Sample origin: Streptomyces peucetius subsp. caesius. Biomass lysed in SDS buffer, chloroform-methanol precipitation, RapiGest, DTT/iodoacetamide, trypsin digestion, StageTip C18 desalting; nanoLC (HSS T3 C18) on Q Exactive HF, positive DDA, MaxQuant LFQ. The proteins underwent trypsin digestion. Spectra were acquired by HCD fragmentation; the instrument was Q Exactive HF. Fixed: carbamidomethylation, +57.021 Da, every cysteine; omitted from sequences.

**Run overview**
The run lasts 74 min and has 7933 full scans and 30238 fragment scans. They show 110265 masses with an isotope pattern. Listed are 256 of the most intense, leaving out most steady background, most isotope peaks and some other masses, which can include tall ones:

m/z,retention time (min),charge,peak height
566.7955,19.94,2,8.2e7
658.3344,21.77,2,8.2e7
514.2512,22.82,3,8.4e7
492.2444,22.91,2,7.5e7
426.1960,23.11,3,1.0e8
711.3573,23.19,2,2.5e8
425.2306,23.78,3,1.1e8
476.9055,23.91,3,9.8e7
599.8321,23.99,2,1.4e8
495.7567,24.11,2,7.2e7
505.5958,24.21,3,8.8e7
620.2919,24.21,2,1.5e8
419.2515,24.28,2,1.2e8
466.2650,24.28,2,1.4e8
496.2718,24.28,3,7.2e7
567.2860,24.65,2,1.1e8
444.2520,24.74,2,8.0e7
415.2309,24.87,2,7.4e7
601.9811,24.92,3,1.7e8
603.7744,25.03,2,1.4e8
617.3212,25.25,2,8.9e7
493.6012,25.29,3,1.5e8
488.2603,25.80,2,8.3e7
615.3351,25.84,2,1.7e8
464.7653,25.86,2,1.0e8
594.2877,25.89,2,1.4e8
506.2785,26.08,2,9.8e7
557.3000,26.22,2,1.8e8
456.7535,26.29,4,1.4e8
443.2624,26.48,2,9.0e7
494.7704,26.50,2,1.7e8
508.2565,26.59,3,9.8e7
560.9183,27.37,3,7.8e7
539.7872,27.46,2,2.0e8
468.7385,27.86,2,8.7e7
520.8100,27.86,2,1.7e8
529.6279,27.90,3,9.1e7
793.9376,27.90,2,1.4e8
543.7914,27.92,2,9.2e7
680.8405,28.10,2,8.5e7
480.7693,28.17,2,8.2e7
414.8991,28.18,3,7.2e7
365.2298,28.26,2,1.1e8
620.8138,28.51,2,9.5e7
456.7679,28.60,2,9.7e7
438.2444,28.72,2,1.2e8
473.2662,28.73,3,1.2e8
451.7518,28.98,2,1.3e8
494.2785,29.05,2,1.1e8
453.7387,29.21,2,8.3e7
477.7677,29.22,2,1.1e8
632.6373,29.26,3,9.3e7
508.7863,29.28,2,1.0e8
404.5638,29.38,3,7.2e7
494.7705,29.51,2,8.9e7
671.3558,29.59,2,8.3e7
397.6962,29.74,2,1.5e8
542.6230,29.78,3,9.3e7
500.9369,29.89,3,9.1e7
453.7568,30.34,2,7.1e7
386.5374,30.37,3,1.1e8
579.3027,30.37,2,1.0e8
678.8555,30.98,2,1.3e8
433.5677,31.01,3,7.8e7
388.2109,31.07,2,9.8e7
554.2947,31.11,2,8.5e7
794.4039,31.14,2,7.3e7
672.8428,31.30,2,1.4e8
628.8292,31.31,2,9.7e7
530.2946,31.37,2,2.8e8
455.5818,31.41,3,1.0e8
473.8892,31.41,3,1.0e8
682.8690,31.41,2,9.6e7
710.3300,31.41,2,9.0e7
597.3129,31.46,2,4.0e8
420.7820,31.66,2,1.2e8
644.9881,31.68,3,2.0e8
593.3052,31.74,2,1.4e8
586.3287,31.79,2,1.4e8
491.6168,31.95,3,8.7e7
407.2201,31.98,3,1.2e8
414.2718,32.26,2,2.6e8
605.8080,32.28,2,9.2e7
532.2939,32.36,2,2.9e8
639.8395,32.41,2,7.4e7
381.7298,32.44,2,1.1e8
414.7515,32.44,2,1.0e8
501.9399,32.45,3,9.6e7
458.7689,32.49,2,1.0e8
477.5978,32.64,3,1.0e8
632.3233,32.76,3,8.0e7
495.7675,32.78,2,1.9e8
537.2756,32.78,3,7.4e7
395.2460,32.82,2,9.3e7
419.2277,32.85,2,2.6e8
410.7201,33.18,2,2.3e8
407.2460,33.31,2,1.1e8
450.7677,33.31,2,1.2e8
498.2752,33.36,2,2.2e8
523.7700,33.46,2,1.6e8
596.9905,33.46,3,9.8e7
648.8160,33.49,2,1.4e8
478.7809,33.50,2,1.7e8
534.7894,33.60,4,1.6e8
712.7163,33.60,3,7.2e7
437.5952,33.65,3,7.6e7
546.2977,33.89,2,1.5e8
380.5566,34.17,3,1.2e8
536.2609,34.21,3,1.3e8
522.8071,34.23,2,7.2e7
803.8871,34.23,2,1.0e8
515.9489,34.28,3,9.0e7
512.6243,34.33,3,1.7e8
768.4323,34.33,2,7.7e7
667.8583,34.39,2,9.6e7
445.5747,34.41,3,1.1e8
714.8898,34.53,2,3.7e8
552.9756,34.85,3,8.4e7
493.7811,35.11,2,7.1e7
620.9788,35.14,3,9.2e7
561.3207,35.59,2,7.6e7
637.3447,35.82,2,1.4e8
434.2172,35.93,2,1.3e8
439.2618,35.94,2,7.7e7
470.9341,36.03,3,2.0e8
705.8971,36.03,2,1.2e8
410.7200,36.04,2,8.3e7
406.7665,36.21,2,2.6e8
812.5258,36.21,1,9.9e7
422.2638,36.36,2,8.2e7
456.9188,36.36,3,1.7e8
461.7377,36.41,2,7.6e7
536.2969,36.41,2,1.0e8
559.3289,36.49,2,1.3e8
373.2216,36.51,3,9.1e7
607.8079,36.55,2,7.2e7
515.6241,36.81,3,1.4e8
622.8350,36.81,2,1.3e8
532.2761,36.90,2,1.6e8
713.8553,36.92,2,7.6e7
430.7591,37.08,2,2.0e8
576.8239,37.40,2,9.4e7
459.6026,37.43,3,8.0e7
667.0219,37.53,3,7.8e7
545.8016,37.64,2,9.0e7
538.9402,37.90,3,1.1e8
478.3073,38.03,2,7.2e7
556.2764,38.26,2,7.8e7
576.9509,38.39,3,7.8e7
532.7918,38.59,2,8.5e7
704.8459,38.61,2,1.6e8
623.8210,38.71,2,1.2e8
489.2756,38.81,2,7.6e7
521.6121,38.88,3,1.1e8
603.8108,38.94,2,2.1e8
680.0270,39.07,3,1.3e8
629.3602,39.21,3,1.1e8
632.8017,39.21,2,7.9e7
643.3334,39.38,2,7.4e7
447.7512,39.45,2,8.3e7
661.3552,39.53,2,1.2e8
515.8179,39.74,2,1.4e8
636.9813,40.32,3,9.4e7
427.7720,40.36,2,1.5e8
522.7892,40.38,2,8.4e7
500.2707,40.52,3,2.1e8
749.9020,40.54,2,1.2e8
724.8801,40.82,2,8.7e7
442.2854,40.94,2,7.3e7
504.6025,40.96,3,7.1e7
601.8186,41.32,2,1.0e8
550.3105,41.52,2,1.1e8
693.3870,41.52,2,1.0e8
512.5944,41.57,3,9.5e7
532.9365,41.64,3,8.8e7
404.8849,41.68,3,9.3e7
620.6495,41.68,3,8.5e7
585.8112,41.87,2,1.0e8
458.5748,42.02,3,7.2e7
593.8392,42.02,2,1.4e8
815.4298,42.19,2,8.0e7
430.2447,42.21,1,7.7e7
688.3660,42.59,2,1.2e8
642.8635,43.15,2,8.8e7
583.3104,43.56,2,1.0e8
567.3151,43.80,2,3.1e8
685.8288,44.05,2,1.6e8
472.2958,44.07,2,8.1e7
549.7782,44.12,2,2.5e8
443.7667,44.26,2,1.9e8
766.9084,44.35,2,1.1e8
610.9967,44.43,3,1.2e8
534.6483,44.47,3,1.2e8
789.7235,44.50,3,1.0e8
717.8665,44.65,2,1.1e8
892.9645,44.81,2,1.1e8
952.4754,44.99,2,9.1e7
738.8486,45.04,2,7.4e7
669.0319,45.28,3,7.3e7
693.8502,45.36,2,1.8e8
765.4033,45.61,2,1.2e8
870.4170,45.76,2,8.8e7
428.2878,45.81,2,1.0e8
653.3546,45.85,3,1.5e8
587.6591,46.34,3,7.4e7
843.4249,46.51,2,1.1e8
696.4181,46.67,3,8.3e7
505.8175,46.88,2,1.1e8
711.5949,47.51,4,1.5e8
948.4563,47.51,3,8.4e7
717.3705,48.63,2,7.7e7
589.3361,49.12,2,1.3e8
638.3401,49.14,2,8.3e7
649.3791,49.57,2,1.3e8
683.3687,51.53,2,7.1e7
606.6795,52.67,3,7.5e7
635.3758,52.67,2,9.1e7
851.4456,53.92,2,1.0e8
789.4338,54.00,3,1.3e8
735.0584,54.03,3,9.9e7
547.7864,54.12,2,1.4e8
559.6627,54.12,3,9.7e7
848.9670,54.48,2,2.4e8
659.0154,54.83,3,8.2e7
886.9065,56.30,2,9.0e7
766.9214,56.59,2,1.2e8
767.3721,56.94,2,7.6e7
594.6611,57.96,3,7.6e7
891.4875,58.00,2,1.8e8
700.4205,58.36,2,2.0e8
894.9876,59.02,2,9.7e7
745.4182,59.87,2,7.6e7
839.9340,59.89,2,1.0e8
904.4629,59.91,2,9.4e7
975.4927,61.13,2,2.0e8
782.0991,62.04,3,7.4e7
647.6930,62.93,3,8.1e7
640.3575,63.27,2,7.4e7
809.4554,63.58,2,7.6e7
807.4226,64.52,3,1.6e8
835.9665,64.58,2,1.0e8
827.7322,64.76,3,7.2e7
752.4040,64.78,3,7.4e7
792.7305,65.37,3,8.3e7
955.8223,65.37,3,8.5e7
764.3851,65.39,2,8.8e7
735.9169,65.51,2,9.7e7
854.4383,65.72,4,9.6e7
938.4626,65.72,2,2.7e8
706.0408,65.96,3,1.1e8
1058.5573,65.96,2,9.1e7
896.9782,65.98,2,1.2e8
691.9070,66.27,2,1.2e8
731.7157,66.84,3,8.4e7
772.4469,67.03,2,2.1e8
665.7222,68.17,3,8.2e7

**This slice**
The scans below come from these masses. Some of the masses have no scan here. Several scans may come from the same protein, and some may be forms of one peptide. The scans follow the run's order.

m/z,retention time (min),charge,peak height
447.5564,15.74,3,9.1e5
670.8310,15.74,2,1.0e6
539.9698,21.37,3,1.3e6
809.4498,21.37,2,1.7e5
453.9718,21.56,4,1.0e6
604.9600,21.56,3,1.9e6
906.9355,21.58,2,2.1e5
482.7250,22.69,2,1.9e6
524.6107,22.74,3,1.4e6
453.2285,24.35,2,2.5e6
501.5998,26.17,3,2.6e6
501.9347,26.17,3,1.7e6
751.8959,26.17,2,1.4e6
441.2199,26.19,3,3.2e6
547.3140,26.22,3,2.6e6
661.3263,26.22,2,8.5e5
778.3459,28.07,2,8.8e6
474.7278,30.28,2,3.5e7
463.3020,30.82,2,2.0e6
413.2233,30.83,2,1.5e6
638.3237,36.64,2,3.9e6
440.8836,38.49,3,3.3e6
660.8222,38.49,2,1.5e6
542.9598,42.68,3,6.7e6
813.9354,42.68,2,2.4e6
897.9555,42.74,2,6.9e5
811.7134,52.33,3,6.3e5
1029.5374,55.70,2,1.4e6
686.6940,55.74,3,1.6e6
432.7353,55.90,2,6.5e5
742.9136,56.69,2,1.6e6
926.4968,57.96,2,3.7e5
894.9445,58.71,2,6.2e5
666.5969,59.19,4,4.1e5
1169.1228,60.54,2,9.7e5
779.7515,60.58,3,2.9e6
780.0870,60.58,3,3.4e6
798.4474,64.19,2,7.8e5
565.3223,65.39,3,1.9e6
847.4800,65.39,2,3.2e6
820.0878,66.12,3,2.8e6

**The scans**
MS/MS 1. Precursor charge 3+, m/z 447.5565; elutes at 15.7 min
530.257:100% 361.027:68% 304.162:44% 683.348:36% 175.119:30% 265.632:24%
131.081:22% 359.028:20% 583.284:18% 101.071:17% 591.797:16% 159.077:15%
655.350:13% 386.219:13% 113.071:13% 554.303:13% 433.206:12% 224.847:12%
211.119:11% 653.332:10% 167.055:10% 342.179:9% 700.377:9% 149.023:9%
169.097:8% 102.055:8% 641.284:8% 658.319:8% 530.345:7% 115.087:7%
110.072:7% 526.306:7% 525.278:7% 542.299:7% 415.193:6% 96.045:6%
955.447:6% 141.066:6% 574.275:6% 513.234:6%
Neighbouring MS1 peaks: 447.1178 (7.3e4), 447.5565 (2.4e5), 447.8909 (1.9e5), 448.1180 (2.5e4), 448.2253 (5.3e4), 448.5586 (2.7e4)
Peptide matches: {"GTARPAEQPEER": 0.99}
Peaks accounted for: 101.071 (immonium Q), 102.055 (immonium E), 131.081 (a_2+), 141.066 (b_2-H2O+), 159.077 (b_2+), 169.097 (internal-PA), 175.119 (y_1+), 265.632 (y_4++), 304.162 (y_2+), 342.179 (b_7++), 386.219 (b_4+), 415.193 (y_3-H2O+), 433.206 (y_3+), 513.234 (y_4-NH3+), 526.306 (a_6+), 530.257 (y_4+), 554.303 (b_6+), 583.284 (y_10-NH3++), 591.797 (y_10++), 641.284 (y_5-NH3+), 655.350 (a_7+), 658.319 (y_5+), 683.348 (b_7+), 955.447 (y_8+)

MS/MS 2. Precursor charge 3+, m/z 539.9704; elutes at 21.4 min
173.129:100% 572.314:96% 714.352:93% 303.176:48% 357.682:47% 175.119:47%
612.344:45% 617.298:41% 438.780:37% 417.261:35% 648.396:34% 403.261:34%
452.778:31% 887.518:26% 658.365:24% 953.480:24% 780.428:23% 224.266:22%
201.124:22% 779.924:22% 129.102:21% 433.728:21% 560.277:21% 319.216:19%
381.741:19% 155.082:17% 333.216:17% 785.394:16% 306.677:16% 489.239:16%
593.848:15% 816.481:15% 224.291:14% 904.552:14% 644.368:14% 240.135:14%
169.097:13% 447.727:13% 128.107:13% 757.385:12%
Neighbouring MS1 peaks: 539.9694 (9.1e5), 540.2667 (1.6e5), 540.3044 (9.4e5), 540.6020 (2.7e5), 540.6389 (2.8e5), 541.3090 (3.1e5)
Peptide matches: {"RIRPAAPAAPGAGEAGR": 0.99}
Peaks accounted for: 155.082 (internal-PG), 169.097 (internal-PA), 175.119 (y_1+), 240.135 (internal-PAA), 303.176 (y_3+), 333.216 (b_6++), 357.682 (y_8++), 381.741 (b_7++), 417.261 (b_8++), 452.778 (b_9++), 489.239 (y_5+), 560.277 (y_6+), 593.848 (b_13++), 617.298 (y_7+), 648.396 (b_6-NH3+), 658.365 (b_14++), 714.352 (y_8+), 785.394 (y_9+), 816.481 (b_8-NH3+), 887.518 (b_9-NH3+), 904.552 (b_9+), 953.480 (y_11+)

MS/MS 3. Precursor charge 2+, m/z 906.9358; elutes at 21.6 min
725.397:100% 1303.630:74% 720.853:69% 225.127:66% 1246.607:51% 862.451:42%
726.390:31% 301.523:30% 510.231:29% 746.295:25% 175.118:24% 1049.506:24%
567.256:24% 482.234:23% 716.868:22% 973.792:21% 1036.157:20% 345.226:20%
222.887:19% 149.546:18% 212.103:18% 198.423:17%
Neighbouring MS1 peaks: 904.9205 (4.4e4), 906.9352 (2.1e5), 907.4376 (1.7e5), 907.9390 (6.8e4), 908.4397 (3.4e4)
Peptide matches: {"TAAEHGPTGEHPGPEGIR": 0.90}
Peaks accounted for: 175.118 (y_1+), 345.226 (y_3+), 482.234 (a_5+), 510.231 (b_5+), 567.256 (b_6+), 720.853 (y_14++), 725.397 (y_7+), 862.451 (y_8+), 1246.607 (y_12+), 1303.630 (y_13+)

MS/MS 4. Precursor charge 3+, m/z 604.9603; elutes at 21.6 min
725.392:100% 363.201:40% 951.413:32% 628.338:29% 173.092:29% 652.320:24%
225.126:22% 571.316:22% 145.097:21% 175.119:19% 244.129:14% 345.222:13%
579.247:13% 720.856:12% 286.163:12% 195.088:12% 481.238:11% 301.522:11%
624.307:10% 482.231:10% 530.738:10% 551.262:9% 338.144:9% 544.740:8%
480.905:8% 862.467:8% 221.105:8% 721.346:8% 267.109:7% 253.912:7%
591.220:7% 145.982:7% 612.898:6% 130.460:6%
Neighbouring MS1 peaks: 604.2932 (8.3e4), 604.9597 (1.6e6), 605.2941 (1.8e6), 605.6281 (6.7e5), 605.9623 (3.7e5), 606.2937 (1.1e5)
Same neutral mass as scan 3, in a different charge state and at about the same time. The peaks in common include scan 3's y_1+, y_3+, y_7+ and y_14++.
Peptide matches: {"TAAEHGPTGEHPGPEGIR": 0.99}
Peaks accounted for: 145.097 (a_2+), 173.092 (b_2+), 175.119 (y_1+), 195.088 (internal-HG), 244.129 (b_3+), 267.109 (internal-EH), 286.163 (y_5++), 338.144 (internal-AEH), 345.222 (y_3+), 363.201 (y_7++), 544.740 (b_11++), 571.316 (y_5+), 628.338 (y_6+), 652.320 (y_13++), 720.856 (y_14++), 725.392 (y_7+), 951.413 (b_10+)

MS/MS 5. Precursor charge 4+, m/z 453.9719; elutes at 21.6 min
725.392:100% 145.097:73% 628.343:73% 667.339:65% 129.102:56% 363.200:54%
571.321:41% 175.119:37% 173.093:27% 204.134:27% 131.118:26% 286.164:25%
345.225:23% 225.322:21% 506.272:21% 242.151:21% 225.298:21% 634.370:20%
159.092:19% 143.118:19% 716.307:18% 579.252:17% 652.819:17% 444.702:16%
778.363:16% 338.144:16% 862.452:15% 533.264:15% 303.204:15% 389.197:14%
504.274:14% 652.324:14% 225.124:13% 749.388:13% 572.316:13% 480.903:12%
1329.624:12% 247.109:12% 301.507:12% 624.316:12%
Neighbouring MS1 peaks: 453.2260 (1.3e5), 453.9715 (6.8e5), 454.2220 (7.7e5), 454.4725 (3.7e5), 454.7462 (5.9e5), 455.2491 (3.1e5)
Same neutral mass as scan 4, at another charge and at about the same time. Recurring here: scan 4's y_1+, y_3+, y_5+, y_5++, y_6+, y_7+, y_7++ and y_13++.
Peptide matches: {"TAAEHGPTGEHPGPEGIR": 0.99}
Peaks accounted for: 145.097 (a_2+), 173.093 (b_2+), 175.119 (y_1+), 286.164 (y_5++), 338.144 (internal-AEH), 345.225 (y_3+), 363.200 (y_7++), 389.197 (internal-HPGP), 480.903 (y_14+++), 571.321 (y_5+), 628.343 (y_6+), 652.324 (y_13++), 725.392 (y_7+), 862.452 (y_8+)

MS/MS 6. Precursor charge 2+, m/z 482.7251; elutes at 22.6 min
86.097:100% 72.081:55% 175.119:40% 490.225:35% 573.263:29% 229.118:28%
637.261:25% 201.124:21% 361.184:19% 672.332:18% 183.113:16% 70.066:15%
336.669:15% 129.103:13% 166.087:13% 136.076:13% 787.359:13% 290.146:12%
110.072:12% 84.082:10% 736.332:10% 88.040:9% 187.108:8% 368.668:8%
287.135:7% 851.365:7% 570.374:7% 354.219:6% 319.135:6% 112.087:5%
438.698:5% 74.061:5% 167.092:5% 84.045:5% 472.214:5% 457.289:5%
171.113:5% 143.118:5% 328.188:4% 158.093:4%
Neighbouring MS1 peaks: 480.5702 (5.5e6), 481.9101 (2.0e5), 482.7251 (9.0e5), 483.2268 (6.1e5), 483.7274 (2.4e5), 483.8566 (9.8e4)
Peptide matches: {"LDVM(+15.99)EADR": 0.99}
Peaks accounted for: 72.081 (immonium V), 84.045 (immonium E-H2O), 86.097 (immonium L/I), 88.040 (immonium D), 112.087 (immonium R-NH3), 158.093 (y_1-NH3+), 175.119 (y_1+), 201.124 (a_2+), 229.118 (b_2+), 287.135 (y_5-CH4SO++), 290.146 (y_2+), 319.135 (y_5++), 328.188 (b_3+), 336.669 (y_6-CH4SO++), 361.184 (y_3+), 368.668 (y_6++), 472.214 (y_4-H2O+), 490.225 (y_4+), 573.263 (y_5-CH4SO+), 637.261 (y_5+), 672.332 (y_6-CH4SO+), 736.332 (y_6+), 787.359 (y_7-CH4SO+), 851.365 (y_7+)

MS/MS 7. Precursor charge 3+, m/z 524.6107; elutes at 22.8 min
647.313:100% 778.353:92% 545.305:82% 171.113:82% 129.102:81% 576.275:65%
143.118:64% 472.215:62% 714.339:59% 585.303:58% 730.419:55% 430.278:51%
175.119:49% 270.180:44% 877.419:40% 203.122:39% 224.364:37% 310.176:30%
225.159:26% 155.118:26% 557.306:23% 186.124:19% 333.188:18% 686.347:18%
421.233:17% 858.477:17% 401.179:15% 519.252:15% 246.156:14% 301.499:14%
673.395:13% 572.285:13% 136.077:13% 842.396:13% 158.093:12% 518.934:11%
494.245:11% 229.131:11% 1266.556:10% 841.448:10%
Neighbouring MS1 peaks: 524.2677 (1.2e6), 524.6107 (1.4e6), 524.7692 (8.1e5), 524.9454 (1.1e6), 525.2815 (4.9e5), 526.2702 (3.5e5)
Peptide matches: {"RDEAIEQGKDAIAR": 0.99}
Protein: RelA/SpoT family protein (OGH68_06210, A0ABY6I529)
Peaks accounted for: 158.093 (y_1-NH3+), 175.119 (y_1+), 229.131 (y_2-NH3+), 246.156 (y_2+), 401.179 (b_3+), 421.233 (y_8-NH3++), 430.278 (y_4+), 472.215 (b_4+), 518.934 (precursor-NH3+++), 545.305 (y_5+), 557.306 (a_5+), 585.303 (b_5+), 673.395 (y_6+), 686.347 (a_6+), 714.339 (b_6+), 730.419 (y_7+), 841.448 (y_8-NH3+), 842.396 (b_7+), 858.477 (y_8+)

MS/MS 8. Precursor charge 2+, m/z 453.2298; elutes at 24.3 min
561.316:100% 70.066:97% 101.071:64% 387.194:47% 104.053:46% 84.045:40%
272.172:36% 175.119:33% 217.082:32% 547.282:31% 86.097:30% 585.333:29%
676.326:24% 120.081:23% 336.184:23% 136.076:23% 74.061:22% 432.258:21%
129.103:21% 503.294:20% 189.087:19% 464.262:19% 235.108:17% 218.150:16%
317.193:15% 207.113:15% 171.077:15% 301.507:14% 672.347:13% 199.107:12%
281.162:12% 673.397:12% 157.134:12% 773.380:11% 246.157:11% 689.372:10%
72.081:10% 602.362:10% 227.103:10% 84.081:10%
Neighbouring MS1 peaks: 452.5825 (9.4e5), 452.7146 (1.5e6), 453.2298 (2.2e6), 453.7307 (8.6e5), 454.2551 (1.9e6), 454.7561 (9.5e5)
Peptide matches: {"TDQPFAAR": 0.99}
Peaks accounted for: 70.066 (immonium P), 74.061 (a_1+), 84.045 (immonium Q-NH3), 101.071 (immonium Q), 120.081 (immonium F), 175.119 (y_1+), 189.087 (a_2+), 217.082 (b_2+), 246.157 (y_2+), 281.162 (y_5++), 317.193 (y_3+), 464.262 (y_4+), 561.316 (y_5+), 672.347 (y_6-NH3+), 689.372 (y_6+)

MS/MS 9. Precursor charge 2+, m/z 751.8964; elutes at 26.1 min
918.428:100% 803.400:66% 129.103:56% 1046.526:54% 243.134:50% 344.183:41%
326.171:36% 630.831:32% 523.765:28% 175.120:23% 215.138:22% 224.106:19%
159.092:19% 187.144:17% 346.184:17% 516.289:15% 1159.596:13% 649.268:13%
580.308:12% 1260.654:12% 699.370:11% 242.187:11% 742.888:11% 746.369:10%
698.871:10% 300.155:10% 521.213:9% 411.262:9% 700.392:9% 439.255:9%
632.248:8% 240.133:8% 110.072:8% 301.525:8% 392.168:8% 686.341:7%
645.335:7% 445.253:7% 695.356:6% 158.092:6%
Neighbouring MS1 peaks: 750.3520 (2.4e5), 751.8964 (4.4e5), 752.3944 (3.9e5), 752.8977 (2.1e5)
Peptide matches: {"IETLKDGTEAVGNR": 0.99}
Peaks accounted for: 158.092 (y_1-NH3+), 175.120 (y_1+), 215.138 (a_2+), 242.187 (internal-LK), 243.134 (b_2+), 300.155 (internal-EAV), 326.171 (b_3-H2O+), 344.183 (b_3+), 346.184 (y_3+), 439.255 (b_4-H2O+), 445.253 (y_4+), 516.289 (y_5+), 523.765 (y_10++), 580.308 (y_11++), 630.831 (y_12++), 645.335 (y_6+), 686.341 (y_13-H2O++), 695.356 (y_13++), 700.392 (b_6+), 742.888 (precursor-H2O++), 803.400 (y_8+), 918.428 (y_9+), 1046.526 (y_10+), 1159.596 (y_11+), 1260.654 (y_12+)

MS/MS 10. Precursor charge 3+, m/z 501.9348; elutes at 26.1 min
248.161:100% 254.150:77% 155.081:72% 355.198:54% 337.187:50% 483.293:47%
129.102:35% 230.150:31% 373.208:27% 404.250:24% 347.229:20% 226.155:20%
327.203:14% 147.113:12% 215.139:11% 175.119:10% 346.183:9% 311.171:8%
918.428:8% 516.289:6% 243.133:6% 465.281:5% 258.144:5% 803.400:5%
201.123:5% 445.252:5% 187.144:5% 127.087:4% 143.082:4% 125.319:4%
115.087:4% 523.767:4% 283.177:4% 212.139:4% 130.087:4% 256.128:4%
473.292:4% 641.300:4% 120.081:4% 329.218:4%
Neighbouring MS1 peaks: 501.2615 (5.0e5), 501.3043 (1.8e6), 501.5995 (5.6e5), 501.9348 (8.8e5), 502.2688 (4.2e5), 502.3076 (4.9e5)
Peptide matches: {"IETLKDGTEAVGNR via the M+1 peak": 0.90}
Peaks accounted for: 175.119 (y_1+), 215.139 (a_2+), 243.133 (b_2+), 346.183 (y_3+), 445.252 (y_4+), 516.289 (y_5+), 523.767 (y_10++), 803.400 (y_8+), 918.428 (y_9+)

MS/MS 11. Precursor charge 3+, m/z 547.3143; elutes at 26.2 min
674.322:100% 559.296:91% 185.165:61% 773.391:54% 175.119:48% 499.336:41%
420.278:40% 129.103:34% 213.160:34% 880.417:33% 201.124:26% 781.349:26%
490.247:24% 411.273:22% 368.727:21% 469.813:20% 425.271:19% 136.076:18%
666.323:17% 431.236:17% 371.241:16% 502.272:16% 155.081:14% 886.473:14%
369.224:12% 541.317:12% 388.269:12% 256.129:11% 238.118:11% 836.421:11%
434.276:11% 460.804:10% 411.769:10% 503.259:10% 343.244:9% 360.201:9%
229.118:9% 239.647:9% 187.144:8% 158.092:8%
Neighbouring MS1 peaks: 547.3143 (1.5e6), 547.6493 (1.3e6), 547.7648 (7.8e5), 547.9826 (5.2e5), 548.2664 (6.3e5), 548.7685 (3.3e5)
Peptide matches: {"RTIKPGTLVDGAAGQR": 0.99}
Peaks accounted for: 155.081 (internal-PG), 158.092 (y_1-NH3+), 175.119 (y_1+), 185.165 (internal-LV-CO), 213.160 (internal-LV), 238.118 (internal-PGT-H2O), 256.129 (internal-PGT), 343.244 (a_3+), 360.201 (y_3+), 368.727 (b_7-H2O++), 371.241 (b_3+), 425.271 (b_8-H2O++), 431.236 (y_4+), 434.276 (b_8++), 499.336 (b_4+), 502.272 (y_5+), 541.317 (b_10++), 559.296 (y_6+), 674.322 (y_7+), 773.391 (y_8+), 886.473 (y_9+)

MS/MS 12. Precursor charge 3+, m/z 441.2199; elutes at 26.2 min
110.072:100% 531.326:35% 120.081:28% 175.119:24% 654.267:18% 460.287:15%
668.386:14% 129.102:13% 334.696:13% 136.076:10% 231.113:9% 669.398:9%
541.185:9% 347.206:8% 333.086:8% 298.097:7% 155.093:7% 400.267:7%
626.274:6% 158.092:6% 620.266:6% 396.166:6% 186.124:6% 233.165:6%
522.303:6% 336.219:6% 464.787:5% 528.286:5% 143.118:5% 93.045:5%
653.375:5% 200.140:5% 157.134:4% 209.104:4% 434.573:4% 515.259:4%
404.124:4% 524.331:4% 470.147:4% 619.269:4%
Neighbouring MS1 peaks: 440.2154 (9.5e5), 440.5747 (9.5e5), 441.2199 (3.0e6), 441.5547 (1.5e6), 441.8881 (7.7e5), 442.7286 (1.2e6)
Peptide matches: {"HCGDALHAITAR": 0.99}
Peaks accounted for: 110.072 (immonium H), 158.092 (y_1-NH3+), 175.119 (y_1+), 209.104 (internal-HA), 298.097 (b_2+), 333.086 (internal-CGD), 334.696 (y_6++), 347.206 (y_3+), 396.166 (b_7++), 404.124 (internal-CGDA), 460.287 (y_4+), 470.147 (b_4+), 531.326 (y_5+), 541.185 (b_5+), 626.274 (a_6+), 654.267 (b_6+), 668.386 (y_6+)

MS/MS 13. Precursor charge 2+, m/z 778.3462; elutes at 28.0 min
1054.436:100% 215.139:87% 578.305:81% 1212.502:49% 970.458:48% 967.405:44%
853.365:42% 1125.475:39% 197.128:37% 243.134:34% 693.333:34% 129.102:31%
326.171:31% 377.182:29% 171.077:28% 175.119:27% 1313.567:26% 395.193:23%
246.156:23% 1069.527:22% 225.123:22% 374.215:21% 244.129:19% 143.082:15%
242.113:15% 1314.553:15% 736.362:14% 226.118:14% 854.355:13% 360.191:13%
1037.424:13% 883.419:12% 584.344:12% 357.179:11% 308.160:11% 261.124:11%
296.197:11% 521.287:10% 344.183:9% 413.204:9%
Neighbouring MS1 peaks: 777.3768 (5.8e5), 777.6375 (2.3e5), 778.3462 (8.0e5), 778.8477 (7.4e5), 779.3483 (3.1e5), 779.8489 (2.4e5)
Peptide matches: {"ELTSASNCDGFQAR": 0.99}
Peaks accounted for: 175.119 (y_1+), 215.139 (a_2+), 225.123 (b_2-H2O+), 243.134 (b_2+), 246.156 (y_2+), 326.171 (b_3-H2O+), 344.183 (b_3+), 374.215 (y_3+), 413.204 (b_4-H2O+), 521.287 (y_4+), 578.305 (y_5+), 693.333 (y_6+), 853.365 (y_7+), 967.405 (y_8+), 1054.436 (y_9+), 1125.475 (y_10+), 1212.502 (y_11+)

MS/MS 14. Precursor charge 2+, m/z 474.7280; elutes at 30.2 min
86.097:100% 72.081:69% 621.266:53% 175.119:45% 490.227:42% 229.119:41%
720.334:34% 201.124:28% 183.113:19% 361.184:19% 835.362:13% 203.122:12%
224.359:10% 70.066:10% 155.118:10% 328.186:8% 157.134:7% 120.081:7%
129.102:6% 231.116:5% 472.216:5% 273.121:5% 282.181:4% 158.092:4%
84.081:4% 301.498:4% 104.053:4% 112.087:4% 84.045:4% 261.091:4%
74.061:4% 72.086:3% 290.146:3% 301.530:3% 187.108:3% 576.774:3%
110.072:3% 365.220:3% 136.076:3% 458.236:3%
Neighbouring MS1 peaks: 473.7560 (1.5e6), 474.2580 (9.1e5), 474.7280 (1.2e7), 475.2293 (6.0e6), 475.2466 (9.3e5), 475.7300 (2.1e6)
Against scan 6, the neutral mass is about 15.99 Da lighter. Shared peaks include that scan's b_2+, b_3+, y_1+, y_2+, y_3+ and y_4+. Shifted by that mass: scan 6's y_5+ to 621.266, y_6+ to 720.334, y_7+ to 835.362.
Peptide matches: {"LDVMEADR": 0.99}
Peaks accounted for: 72.081 (immonium V), 84.045 (immonium E-H2O), 86.097 (immonium L/I), 104.053 (immonium M), 112.087 (immonium R-NH3), 158.092 (y_1-NH3+), 175.119 (y_1+), 201.124 (a_2+), 203.122 (internal-VM-CO), 229.119 (b_2+), 231.116 (internal-VM), 261.091 (internal-ME), 273.121 (y_2-NH3+), 290.146 (y_2+), 328.186 (b_3+), 361.184 (y_3+), 472.216 (y_4-H2O+), 490.227 (y_4+), 621.266 (y_5+), 720.334 (y_6+), 835.362 (y_7+)

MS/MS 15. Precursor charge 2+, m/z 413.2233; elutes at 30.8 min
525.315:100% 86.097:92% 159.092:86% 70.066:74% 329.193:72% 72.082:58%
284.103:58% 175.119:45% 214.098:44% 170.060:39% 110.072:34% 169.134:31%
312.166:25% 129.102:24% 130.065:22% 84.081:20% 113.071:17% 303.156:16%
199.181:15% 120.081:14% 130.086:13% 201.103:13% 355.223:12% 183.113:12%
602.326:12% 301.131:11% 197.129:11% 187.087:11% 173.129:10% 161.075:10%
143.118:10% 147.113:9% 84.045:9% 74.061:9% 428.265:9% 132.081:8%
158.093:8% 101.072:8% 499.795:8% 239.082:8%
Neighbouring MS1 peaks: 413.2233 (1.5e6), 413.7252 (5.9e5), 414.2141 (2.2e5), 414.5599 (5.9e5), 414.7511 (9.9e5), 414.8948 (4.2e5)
Peptide matches: {"WNPVPGR": 0.99}
Protein: RelA/SpoT family protein (OGH68_06210, A0ABY6I529)
Peaks accounted for: 70.066 (immonium P), 72.082 (immonium V), 158.093 (y_1-NH3+), 159.092 (immonium W), 169.134 (internal-PV-CO), 175.119 (y_1+), 197.129 (internal-PV), 284.103 (b_2-NH3+), 301.131 (b_2+), 312.166 (y_3-NH3+), 329.193 (y_3+), 428.265 (y_4+), 525.315 (y_5+)

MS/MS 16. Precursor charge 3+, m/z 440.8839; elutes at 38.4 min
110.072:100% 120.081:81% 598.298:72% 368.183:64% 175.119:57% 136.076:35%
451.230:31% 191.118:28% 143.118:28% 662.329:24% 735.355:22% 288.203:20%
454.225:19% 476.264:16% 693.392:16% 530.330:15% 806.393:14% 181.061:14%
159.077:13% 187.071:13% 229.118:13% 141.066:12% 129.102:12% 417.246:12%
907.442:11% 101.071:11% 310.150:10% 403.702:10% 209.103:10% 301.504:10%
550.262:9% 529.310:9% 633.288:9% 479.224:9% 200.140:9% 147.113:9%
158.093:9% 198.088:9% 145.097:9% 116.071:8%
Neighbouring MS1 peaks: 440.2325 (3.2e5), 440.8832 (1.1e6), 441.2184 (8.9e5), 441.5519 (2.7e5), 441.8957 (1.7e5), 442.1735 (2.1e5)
Peptide matches: {"QDAVTAHFFER": 0.99}
Peaks accounted for: 101.071 (a_1+), 110.072 (immonium H), 120.081 (immonium F), 158.093 (y_1-NH3+), 159.077 (internal-DA-CO), 175.119 (y_1+), 187.071 (internal-DA), 209.103 (internal-AH), 310.150 (internal-TAH), 368.183 (y_5++), 403.702 (y_6++), 451.230 (y_3+), 454.225 (y_7++), 598.298 (y_4+), 735.355 (y_5+), 806.393 (y_6+), 907.442 (y_7+)

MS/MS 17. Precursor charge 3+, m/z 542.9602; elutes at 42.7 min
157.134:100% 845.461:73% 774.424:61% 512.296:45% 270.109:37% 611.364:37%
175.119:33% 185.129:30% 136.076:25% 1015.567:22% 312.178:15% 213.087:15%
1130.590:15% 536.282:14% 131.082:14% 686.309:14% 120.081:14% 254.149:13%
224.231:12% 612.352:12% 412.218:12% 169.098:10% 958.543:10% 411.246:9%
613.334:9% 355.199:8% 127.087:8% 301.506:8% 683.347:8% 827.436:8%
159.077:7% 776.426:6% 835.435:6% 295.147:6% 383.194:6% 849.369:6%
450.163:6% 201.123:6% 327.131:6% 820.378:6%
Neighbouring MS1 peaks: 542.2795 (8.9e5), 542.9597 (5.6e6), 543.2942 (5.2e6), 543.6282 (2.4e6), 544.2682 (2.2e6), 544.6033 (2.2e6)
Peptide matches: {"ALSAGPDGLAYVTVHR": 0.99}
Peaks accounted for: 131.082 (internal-SA-CO), 136.076 (immonium Y), 157.134 (a_2+), 159.077 (internal-SA), 175.119 (y_1+), 185.129 (b_2+), 201.123 (internal-LS), 213.087 (internal-PD), 254.149 (b_3-H2O+), 270.109 (internal-GPD), 295.147 (y_2-NH3+), 312.178 (y_2+), 327.131 (internal-GPDG), 383.194 (internal-PDGL), 411.246 (y_3+), 512.296 (y_4+), 611.364 (y_5+), 774.424 (y_6+), 835.435 (b_10-H2O+), 845.461 (y_7+), 958.543 (y_8+), 1015.567 (y_9+), 1130.590 (y_10+)

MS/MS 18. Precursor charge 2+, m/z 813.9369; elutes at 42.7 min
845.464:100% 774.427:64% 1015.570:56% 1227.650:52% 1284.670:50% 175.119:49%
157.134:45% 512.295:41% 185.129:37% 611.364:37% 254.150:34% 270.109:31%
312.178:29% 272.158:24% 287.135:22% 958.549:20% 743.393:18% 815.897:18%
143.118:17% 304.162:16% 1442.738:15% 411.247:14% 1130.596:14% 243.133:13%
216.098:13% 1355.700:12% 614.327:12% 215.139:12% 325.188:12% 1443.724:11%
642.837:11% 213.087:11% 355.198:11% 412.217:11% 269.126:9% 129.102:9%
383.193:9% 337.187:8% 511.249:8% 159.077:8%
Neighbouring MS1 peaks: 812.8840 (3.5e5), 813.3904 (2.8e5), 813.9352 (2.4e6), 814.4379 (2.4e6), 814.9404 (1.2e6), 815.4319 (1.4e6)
Same neutral mass as scan 17, at another charge and at about the same time. The peaks in common include scan 17's y_3+, y_4+, y_5+, y_6+, y_7+, y_8+, y_9+ and y_10+.
Peptide matches: {"ALSAGPDGLAYVTVHR": 0.99}
Peaks accounted for: 157.134 (a_2+), 159.077 (internal-SA), 175.119 (y_1+), 185.129 (b_2+), 213.087 (internal-PD), 216.098 (internal-SAG), 254.150 (b_3-H2O+), 270.109 (internal-GPD), 272.158 (b_3+), 312.178 (y_2+), 325.188 (b_4-H2O+), 383.193 (internal-PDGL), 411.247 (y_3+), 512.295 (y_4+), 611.364 (y_5+), 614.327 (y_11++), 642.837 (y_12++), 774.427 (y_6+), 845.464 (y_7+), 958.549 (y_8+), 1015.570 (y_9+), 1130.596 (y_10+), 1227.650 (y_11+), 1284.670 (y_12+), 1355.700 (y_13+), 1442.738 (y_14+)

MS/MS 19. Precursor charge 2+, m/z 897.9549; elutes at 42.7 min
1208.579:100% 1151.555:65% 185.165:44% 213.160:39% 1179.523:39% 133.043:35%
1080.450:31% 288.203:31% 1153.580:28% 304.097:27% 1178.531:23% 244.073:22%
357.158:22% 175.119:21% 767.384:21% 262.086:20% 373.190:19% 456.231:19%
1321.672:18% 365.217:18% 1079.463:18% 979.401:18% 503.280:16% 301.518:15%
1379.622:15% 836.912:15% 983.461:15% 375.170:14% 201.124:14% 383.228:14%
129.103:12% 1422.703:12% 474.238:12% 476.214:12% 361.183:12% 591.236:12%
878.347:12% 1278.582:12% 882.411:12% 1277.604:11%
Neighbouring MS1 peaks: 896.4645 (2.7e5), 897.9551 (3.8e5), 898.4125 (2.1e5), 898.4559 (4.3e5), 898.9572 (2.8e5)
Peptide matches: {"IVCTLGPATDTYDQIK": 0.99}
Protein: Pyruvate kinase (pyk, A0ABY6I6S0)
Peaks accounted for: 129.103 (y_1-H2O+), 133.043 (immonium C(cam)), 185.165 (a_2+), 213.160 (b_2+), 244.073 (internal-CT-H2O), 262.086 (internal-CT), 357.158 (internal-CTL-H2O), 373.190 (b_3+), 375.170 (internal-CTL), 456.231 (b_4-H2O+), 474.238 (b_4+), 503.280 (y_4+), 767.384 (y_6+), 882.411 (y_7+), 983.461 (y_8+), 1151.555 (y_10+), 1208.579 (y_11+), 1321.672 (y_12+), 1422.703 (y_13+)
Likely also present: GMDITVVTTATNDDEGR, charge 2, m/z 897.91; its peaks: 175.119 (y_1+), 304.097 (b_3+), 361.183 (y_3+), 591.236 (y_5+), 1079.463 (y_10+), 1178.531 (y_11+)

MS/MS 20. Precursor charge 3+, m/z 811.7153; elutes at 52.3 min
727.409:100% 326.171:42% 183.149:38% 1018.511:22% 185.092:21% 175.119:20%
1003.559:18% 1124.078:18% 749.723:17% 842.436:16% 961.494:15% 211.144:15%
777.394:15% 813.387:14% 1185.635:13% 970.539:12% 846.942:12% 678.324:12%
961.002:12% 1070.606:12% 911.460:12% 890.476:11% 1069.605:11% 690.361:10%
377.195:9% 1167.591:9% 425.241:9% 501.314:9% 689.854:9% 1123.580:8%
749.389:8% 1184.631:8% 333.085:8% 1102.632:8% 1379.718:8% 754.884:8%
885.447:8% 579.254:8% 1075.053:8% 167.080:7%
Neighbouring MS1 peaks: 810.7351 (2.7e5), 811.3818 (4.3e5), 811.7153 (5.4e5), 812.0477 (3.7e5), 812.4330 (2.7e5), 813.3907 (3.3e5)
Peptide matches: {"ATCDGVDGSASN(+0.98)GHVLLVVSDMAR via the M+1 peak": 0.80, "ATCDGVDGSASNGHVLLVVSDMAR via the M+2 peak": 0.05}
Fragments explained for the first candidate: 175.119 (y_1+), 377.195 (y_3+), 579.254 (y_5+), 678.324 (y_6+), 777.394 (y_7+), 890.476 (y_8+), 1003.559 (y_9+), 1102.632 (y_10+)

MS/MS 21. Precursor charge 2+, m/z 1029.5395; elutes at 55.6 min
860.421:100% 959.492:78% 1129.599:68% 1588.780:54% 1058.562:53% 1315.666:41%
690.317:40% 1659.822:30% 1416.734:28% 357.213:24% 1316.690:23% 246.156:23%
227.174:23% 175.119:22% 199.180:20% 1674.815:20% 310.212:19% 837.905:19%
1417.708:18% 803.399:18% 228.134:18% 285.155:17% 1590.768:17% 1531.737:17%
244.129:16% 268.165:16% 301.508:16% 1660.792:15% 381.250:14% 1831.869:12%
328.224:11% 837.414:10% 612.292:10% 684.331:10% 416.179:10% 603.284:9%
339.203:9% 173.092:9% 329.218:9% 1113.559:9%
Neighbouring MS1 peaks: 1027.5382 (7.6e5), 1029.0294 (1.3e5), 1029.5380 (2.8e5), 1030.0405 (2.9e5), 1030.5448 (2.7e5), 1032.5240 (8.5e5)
Peptide matches: {"ILTAAGDTWAVVGLSNNEAR": 0.99}
Peaks accounted for: 173.092 (internal-TA), 175.119 (y_1+), 199.180 (a_2+), 227.174 (b_2+), 244.129 (internal-TAA), 246.156 (y_2+), 310.212 (b_3-H2O+), 328.224 (b_3+), 357.213 (internal-LTAA), 381.250 (b_4-H2O+), 603.284 (y_5+), 690.317 (y_6+), 803.399 (y_7+), 860.421 (y_8+), 959.492 (y_9+), 1058.562 (y_10+), 1129.599 (y_11+), 1315.666 (y_12+), 1416.734 (y_13+), 1531.737 (y_14+), 1588.780 (y_15+), 1659.822 (y_16+), 1831.869 (y_18+)

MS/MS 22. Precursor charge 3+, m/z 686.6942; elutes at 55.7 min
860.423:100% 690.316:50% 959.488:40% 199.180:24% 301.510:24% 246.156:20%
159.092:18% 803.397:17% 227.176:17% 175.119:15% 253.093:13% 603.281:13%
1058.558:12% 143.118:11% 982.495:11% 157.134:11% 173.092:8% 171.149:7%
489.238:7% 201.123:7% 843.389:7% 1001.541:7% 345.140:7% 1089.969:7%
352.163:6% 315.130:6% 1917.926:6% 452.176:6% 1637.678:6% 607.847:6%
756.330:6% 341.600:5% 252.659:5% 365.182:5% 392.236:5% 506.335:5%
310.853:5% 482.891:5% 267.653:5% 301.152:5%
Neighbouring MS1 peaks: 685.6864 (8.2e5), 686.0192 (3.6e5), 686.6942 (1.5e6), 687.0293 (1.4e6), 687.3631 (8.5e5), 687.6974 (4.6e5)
Same neutral mass as scan 21, at another charge and at about the same time. Recurring here: scan 21's y_1+, y_2+, y_5+, y_6+, y_7+, y_8+, y_9+ and y_10+.
Peptide matches: {"ILTAAGDTWAVVGLSNNEAR": 0.99}
Peaks accounted for: 159.092 (immonium W), 173.092 (internal-TA), 175.119 (y_1+), 199.180 (a_2+), 201.123 (internal-LS), 227.176 (b_2+), 246.156 (y_2+), 301.152 (internal-TAAG), 315.130 (internal-NEA), 345.140 (internal-AGDT), 489.238 (y_4+), 603.281 (y_5+), 690.316 (y_6+), 803.397 (y_7+), 843.389 (y_8-NH3+), 860.423 (y_8+), 959.488 (y_9+), 982.495 (b_10-H2O+), 1058.558 (y_10+)

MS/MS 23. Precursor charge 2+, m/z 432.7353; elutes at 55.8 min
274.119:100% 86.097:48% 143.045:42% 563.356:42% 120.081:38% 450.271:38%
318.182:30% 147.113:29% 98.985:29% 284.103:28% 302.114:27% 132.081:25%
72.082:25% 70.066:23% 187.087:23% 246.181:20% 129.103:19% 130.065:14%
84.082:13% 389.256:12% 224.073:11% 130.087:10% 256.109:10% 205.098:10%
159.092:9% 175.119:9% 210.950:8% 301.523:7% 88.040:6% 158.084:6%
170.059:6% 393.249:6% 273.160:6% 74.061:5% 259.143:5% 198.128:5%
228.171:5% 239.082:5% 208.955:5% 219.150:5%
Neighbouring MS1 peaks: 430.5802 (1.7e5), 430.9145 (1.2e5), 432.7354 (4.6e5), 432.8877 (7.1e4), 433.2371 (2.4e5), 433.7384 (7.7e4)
Peptide matches: {"DWLGFVK": 0.99}
Protein: RelA/SpoT family protein (OGH68_06210, A0ABY6I529)
Peaks accounted for: 72.082 (immonium V), 84.082 (immonium K-NH3), 86.097 (immonium L/I), 88.040 (a_1+), 120.081 (immonium F), 129.103 (y_1-H2O+), 130.087 (y_1-NH3+), 147.113 (y_1+), 159.092 (immonium W), 205.098 (internal-GF), 228.171 (y_2-H2O+), 246.181 (y_2+), 274.119 (a_2+), 284.103 (b_2-H2O+), 302.114 (b_2+), 318.182 (internal-LGF), 393.249 (y_3+), 450.271 (y_4+), 563.356 (y_5+)

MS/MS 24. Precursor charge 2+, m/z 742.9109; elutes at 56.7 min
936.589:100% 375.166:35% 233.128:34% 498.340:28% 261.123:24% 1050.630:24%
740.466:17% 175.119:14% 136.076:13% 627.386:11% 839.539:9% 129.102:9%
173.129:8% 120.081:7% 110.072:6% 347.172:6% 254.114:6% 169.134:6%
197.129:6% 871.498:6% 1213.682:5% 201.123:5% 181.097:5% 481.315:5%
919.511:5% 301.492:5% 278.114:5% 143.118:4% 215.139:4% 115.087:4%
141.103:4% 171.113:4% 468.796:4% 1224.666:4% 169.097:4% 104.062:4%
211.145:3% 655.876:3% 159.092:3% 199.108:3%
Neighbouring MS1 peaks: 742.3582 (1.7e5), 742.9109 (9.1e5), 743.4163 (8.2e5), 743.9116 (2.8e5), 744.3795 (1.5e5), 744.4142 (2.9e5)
Peptide matches: {"SSPYNPVLEPLLR": 0.99}
Protein: RelA/SpoT family protein (OGH68_06210, A0ABY6I529)
Peaks accounted for: 136.076 (immonium Y), 169.134 (internal-PV-CO), 175.119 (y_1+), 197.129 (internal-PV), 211.145 (internal-PL), 233.128 (internal-PY-CO), 254.114 (b_3-H2O+), 261.123 (internal-PY), 278.114 (internal-YN), 375.166 (internal-PYN), 468.796 (y_8++), 481.315 (y_4-NH3+), 498.340 (y_4+), 627.386 (y_5+), 655.876 (y_11++), 740.466 (y_6+), 839.539 (y_7+), 936.589 (y_8+), 1050.630 (y_9+), 1213.682 (y_10+)

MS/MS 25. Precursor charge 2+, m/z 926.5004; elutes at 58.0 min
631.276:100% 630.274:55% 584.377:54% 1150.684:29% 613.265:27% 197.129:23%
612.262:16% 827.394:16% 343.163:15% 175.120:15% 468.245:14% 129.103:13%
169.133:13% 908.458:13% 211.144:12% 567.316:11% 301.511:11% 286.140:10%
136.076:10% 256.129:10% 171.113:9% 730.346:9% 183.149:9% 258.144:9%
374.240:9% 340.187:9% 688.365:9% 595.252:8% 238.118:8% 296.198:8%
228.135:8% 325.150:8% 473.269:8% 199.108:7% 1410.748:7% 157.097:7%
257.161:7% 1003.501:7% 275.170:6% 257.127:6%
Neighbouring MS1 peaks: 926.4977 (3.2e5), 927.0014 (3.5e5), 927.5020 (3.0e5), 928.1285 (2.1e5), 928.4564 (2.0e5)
Peptide matches: {"GDLGVEMPLEQVPIVQK": 0.90}
Protein: Pyruvate kinase (pyk, A0ABY6I6S0)
Peaks accounted for: 129.103 (y_1-H2O+), 257.161 (y_2-H2O+), 258.144 (a_3+), 275.170 (y_2+), 286.140 (b_3+), 325.150 (b_4-H2O+), 340.187 (internal-PLE), 343.163 (b_4+), 374.240 (y_3+), 468.245 (internal-PLEQ), 567.316 (internal-PLEQV), 584.377 (y_5+), 1150.684 (y_10+)

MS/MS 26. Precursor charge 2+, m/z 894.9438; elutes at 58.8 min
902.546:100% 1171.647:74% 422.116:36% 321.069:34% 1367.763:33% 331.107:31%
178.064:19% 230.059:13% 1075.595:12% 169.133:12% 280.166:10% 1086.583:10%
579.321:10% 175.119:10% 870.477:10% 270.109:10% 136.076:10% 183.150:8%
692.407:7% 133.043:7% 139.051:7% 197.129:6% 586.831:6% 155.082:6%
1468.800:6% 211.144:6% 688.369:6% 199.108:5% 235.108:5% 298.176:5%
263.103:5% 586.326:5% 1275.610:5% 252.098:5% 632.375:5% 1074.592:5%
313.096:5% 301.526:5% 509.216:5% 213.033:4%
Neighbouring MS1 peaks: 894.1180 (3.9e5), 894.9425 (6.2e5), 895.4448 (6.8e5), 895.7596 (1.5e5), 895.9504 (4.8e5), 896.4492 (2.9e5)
Peptide matches: {"CCTPVPGDPIIGFVTR": 0.99}
Protein: RelA/SpoT family protein (OGH68_06210, A0ABY6I529)
Peaks accounted for: 133.043 (a_1+), 155.082 (internal-PG), 169.133 (internal-PV-CO), 175.119 (y_1+), 183.150 (internal-PI-CO), 197.129 (internal-PV), 199.108 (internal-TP), 211.144 (internal-PI), 270.109 (internal-PGD), 280.166 (internal-TPV-H2O), 298.176 (internal-TPV), 321.069 (b_2+), 422.116 (b_3+), 579.321 (y_5+), 586.326 (y_11++), 586.831 (y_11++ iso1), 692.407 (y_6+), 902.546 (y_8+), 1074.592 (y_10+), 1171.647 (y_11+), 1367.763 (y_13+), 1468.800 (y_14+)

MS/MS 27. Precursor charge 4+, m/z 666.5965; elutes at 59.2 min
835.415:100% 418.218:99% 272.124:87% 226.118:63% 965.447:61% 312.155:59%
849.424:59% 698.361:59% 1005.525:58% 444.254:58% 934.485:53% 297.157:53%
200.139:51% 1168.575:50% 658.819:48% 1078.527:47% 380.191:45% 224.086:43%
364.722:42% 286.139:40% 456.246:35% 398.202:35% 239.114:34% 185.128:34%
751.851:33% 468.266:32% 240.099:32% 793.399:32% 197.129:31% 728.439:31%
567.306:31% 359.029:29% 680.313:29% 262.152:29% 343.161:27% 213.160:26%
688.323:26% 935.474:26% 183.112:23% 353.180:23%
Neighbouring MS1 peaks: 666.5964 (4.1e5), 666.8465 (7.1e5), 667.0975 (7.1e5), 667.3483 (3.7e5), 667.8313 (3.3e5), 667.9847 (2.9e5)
Peptide matches: {"GDVIALPAGATPVDFAYAVHTEVGHR": 0.90}
Protein: RelA/SpoT family protein (OGH68_06210, A0ABY6I529)
Peaks accounted for: 226.118 (internal-PAG), 272.124 (b_3+), 286.139 (internal-EVG), 297.157 (internal-PAGA), 312.155 (internal-PVD), 398.202 (internal-PAGAT), 418.218 (y_7++), 456.246 (b_5+), 468.266 (y_4+), 698.361 (y_6+), 835.415 (y_7+), 849.424 (y_15++), 934.485 (y_8+), 935.474 (y_17++), 1005.525 (y_9+), 1168.575 (y_10+)

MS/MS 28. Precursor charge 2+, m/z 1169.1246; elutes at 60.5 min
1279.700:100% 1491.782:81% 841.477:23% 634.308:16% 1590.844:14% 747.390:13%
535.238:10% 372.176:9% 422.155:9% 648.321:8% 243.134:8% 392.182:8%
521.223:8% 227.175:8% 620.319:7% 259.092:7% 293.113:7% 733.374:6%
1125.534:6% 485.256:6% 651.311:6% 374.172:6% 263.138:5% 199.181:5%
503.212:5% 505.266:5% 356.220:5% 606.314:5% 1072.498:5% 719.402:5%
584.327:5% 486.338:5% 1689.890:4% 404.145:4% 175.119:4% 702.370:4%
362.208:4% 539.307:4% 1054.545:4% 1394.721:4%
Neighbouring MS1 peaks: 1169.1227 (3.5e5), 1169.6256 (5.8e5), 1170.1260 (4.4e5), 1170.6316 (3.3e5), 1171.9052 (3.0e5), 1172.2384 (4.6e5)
Peptide matches: {"ILEEYVVPDPQNVPEEVLVR": 0.99}
Peaks accounted for: 175.119 (y_1+), 199.181 (a_2+), 227.175 (b_2+), 243.134 (internal-LE), 259.092 (internal-EE), 263.138 (internal-YV), 293.113 (internal-EY), 356.220 (b_3+), 362.208 (internal-YVV), 372.176 (internal-LEE), 374.172 (internal-EYV-H2O), 392.182 (internal-EYV), 404.145 (internal-EEY-H2O), 422.155 (internal-EEY), 485.256 (b_4+), 486.338 (y_4+), 521.223 (internal-EEYV), 535.238 (internal-LEEY), 648.321 (b_5+), 651.311 (internal-PDPQNV), 747.390 (b_6+), 841.477 (y_7+), 1279.700 (y_11+), 1394.721 (y_12+), 1491.782 (y_13+), 1590.844 (y_14+), 1689.890 (y_15+)

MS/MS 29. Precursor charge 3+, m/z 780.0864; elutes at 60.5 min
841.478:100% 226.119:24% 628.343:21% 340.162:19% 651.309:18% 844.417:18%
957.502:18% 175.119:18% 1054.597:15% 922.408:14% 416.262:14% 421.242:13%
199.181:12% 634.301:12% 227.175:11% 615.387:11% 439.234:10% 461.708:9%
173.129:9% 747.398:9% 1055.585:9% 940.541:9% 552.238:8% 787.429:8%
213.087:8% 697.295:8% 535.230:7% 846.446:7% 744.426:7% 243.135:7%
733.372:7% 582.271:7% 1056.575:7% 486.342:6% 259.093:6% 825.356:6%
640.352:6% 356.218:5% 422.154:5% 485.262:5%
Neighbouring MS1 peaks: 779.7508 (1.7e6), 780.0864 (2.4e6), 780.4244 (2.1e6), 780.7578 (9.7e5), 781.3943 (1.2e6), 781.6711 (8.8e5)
Peptide matches: {"ILEEYVVPDPQNVPEEVLVR via the M+1 peak": 0.99}
Peaks accounted for: 175.119 (y_1+), 199.181 (a_2+), 213.087 (internal-PD), 226.119 (internal-PQ), 227.175 (b_2+), 243.135 (internal-LE), 259.093 (internal-EE), 340.162 (internal-PQN), 356.218 (b_3+), 421.242 (y_7++), 422.154 (internal-EEY), 485.262 (b_4+), 486.342 (y_4+), 552.238 (internal-PDPQN), 615.387 (y_5+), 640.352 (y_11++), 651.309 (internal-PDPQNV), 744.426 (y_6+), 747.398 (b_6+), 787.429 (y_14-NH3++), 841.478 (y_7+), 846.446 (b_7+), 940.541 (y_8+), 1054.597 (y_9+)

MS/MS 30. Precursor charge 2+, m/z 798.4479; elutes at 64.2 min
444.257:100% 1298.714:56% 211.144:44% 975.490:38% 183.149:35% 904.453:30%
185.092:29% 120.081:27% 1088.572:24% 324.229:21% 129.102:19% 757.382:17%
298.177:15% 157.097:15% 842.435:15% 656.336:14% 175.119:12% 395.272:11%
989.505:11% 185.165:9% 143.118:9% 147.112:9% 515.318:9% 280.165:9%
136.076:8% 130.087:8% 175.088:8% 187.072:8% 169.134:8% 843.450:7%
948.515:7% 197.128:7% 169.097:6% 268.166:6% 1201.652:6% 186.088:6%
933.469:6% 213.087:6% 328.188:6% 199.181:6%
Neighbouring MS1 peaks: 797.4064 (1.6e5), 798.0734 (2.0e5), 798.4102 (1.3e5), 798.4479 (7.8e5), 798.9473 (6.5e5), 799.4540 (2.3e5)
Peptide matches: {"SPIPLLAFTPDPATR": 0.99}
Protein: Pyruvate kinase (pyk, A0ABY6I6S0)
Peaks accounted for: 120.081 (immonium F), 157.097 (a_2+), 169.097 (internal-PA), 175.119 (y_1+), 183.149 (internal-PI-CO), 185.092 (b_2+), 211.144 (internal-PI), 213.087 (internal-PD), 280.165 (b_3-H2O+), 298.177 (b_3+), 324.229 (internal-IPL), 444.257 (y_4+), 656.336 (y_6+), 757.382 (y_7+), 904.453 (y_8+), 975.490 (y_9+), 1088.572 (y_10+), 1201.652 (y_11+), 1298.714 (y_12+)

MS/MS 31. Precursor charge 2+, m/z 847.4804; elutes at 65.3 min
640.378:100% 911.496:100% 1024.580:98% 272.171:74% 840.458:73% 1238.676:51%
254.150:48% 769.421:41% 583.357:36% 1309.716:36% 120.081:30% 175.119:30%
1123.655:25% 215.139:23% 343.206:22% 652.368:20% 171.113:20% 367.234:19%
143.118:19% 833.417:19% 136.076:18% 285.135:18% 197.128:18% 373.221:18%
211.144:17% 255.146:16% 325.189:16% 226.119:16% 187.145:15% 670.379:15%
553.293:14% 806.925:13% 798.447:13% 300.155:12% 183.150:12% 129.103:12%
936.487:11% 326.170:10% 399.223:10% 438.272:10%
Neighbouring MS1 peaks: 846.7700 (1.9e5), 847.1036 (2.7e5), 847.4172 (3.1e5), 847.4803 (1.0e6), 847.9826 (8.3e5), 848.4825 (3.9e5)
Peptide matches: {"GLTLADVLAAEGPLTPR": 0.99}
Peaks accounted for: 143.118 (a_2+), 171.113 (b_2+), 175.119 (y_1+), 183.150 (internal-PL-CO), 187.145 (internal-LT-CO), 197.128 (internal-LT-H2O), 211.144 (internal-PL), 215.139 (internal-LT), 254.150 (b_3-H2O+), 255.146 (y_2-NH3+), 272.171 (y_2+), 300.155 (internal-LAD), 367.234 (b_4-H2O+), 373.221 (y_3+), 399.223 (internal-LADV), 438.272 (b_5-H2O+), 583.357 (y_5+), 640.378 (y_6+), 652.368 (b_7-H2O+), 670.379 (b_7+), 769.421 (y_7+), 840.458 (y_8+), 911.496 (y_9+), 1024.580 (y_10+), 1123.655 (y_11+), 1238.676 (y_12+), 1309.716 (y_13+)

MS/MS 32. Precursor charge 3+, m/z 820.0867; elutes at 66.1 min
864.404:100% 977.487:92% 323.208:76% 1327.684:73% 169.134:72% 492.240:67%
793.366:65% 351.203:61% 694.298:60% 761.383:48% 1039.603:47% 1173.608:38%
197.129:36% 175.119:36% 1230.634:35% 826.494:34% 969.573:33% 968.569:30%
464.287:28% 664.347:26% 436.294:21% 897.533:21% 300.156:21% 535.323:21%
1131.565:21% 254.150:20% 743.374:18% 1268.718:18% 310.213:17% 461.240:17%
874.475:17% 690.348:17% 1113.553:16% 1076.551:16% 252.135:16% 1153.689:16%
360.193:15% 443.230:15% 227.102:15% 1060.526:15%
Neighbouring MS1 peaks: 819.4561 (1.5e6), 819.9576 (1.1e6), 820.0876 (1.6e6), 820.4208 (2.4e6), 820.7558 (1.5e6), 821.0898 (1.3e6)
Peptide matches: unknown

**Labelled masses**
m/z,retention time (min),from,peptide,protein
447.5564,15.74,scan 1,GTARPAEQPEER,-
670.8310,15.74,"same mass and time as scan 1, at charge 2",GTARPAEQPEER,-
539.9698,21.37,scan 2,RIRPAAPAAPGAGEAGR,-
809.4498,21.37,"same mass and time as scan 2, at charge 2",RIRPAAPAAPGAGEAGR,-
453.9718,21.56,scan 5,TAAEHGPTGEHPGPEGIR,-
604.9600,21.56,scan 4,TAAEHGPTGEHPGPEGIR,-
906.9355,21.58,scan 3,TAAEHGPTGEHPGPEGIR,-
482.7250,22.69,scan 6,LDVM(+15.99)EADR,-
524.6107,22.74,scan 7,RDEAIEQGKDAIAR,RelA/SpoT family protein (A0ABY6I529)
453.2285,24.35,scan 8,TDQPFAAR,-
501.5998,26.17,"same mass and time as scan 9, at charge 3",IETLKDGTEAVGNR,-
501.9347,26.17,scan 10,IETLKDGTEAVGNR via the M+1 peak,-
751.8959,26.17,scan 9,IETLKDGTEAVGNR,-
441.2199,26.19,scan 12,HCGDALHAITAR,-
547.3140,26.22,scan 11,RTIKPGTLVDGAAGQR,-
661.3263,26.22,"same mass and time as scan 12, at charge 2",HCGDALHAITAR,-
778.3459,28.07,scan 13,ELTSASNCDGFQAR,-
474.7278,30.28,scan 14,LDVMEADR,-
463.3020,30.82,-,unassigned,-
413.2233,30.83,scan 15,WNPVPGR,RelA/SpoT family protein (A0ABY6I529)
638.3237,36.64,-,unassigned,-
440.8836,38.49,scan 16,QDAVTAHFFER,-
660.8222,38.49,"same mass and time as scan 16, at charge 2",QDAVTAHFFER,-
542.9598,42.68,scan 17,ALSAGPDGLAYVTVHR,-
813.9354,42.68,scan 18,ALSAGPDGLAYVTVHR,-
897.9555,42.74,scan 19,IVCTLGPATDTYDQIK,pyk
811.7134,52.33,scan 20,ATCDGVDGSASN(+0.98)GHVLLVVSDMAR via the M+1 peak (uncertain),-
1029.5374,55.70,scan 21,ILTAAGDTWAVVGLSNNEAR,-
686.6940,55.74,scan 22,ILTAAGDTWAVVGLSNNEAR,-
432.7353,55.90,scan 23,DWLGFVK,RelA/SpoT family protein (A0ABY6I529)
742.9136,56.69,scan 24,SSPYNPVLEPLLR,RelA/SpoT family protein (A0ABY6I529)
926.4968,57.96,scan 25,GDLGVEMPLEQVPIVQK,pyk
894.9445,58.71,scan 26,CCTPVPGDPIIGFVTR,RelA/SpoT family protein (A0ABY6I529)
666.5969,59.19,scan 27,GDVIALPAGATPVDFAYAVHTEVGHR,RelA/SpoT family protein (A0ABY6I529)
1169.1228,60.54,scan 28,ILEEYVVPDPQNVPEEVLVR,-
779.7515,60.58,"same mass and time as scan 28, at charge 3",ILEEYVVPDPQNVPEEVLVR,-
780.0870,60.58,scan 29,ILEEYVVPDPQNVPEEVLVR via the M+1 peak,-
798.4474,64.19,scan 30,SPIPLLAFTPDPATR,pyk
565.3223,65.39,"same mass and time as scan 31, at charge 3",GLTLADVLAAEGPLTPR,-
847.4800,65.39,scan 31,GLTLADVLAAEGPLTPR,-
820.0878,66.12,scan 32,unassigned,-

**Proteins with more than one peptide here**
- Scans 7, 15, 23, 24, 26 and 27: 6 peptides of RelA/SpoT family protein (OGH68_06210, A0ABY6I529). These scans cover residues 79-91, 367-373, 494-519, 557-563, 580-593 and 694-709 of its 827 residues.
- Scans 19, 25 and 30: 3 peptides of Pyruvate kinase (pyk, A0ABY6I6S0). These scans cover residues 6-21, 242-258 and 391-405 of its 475 residues.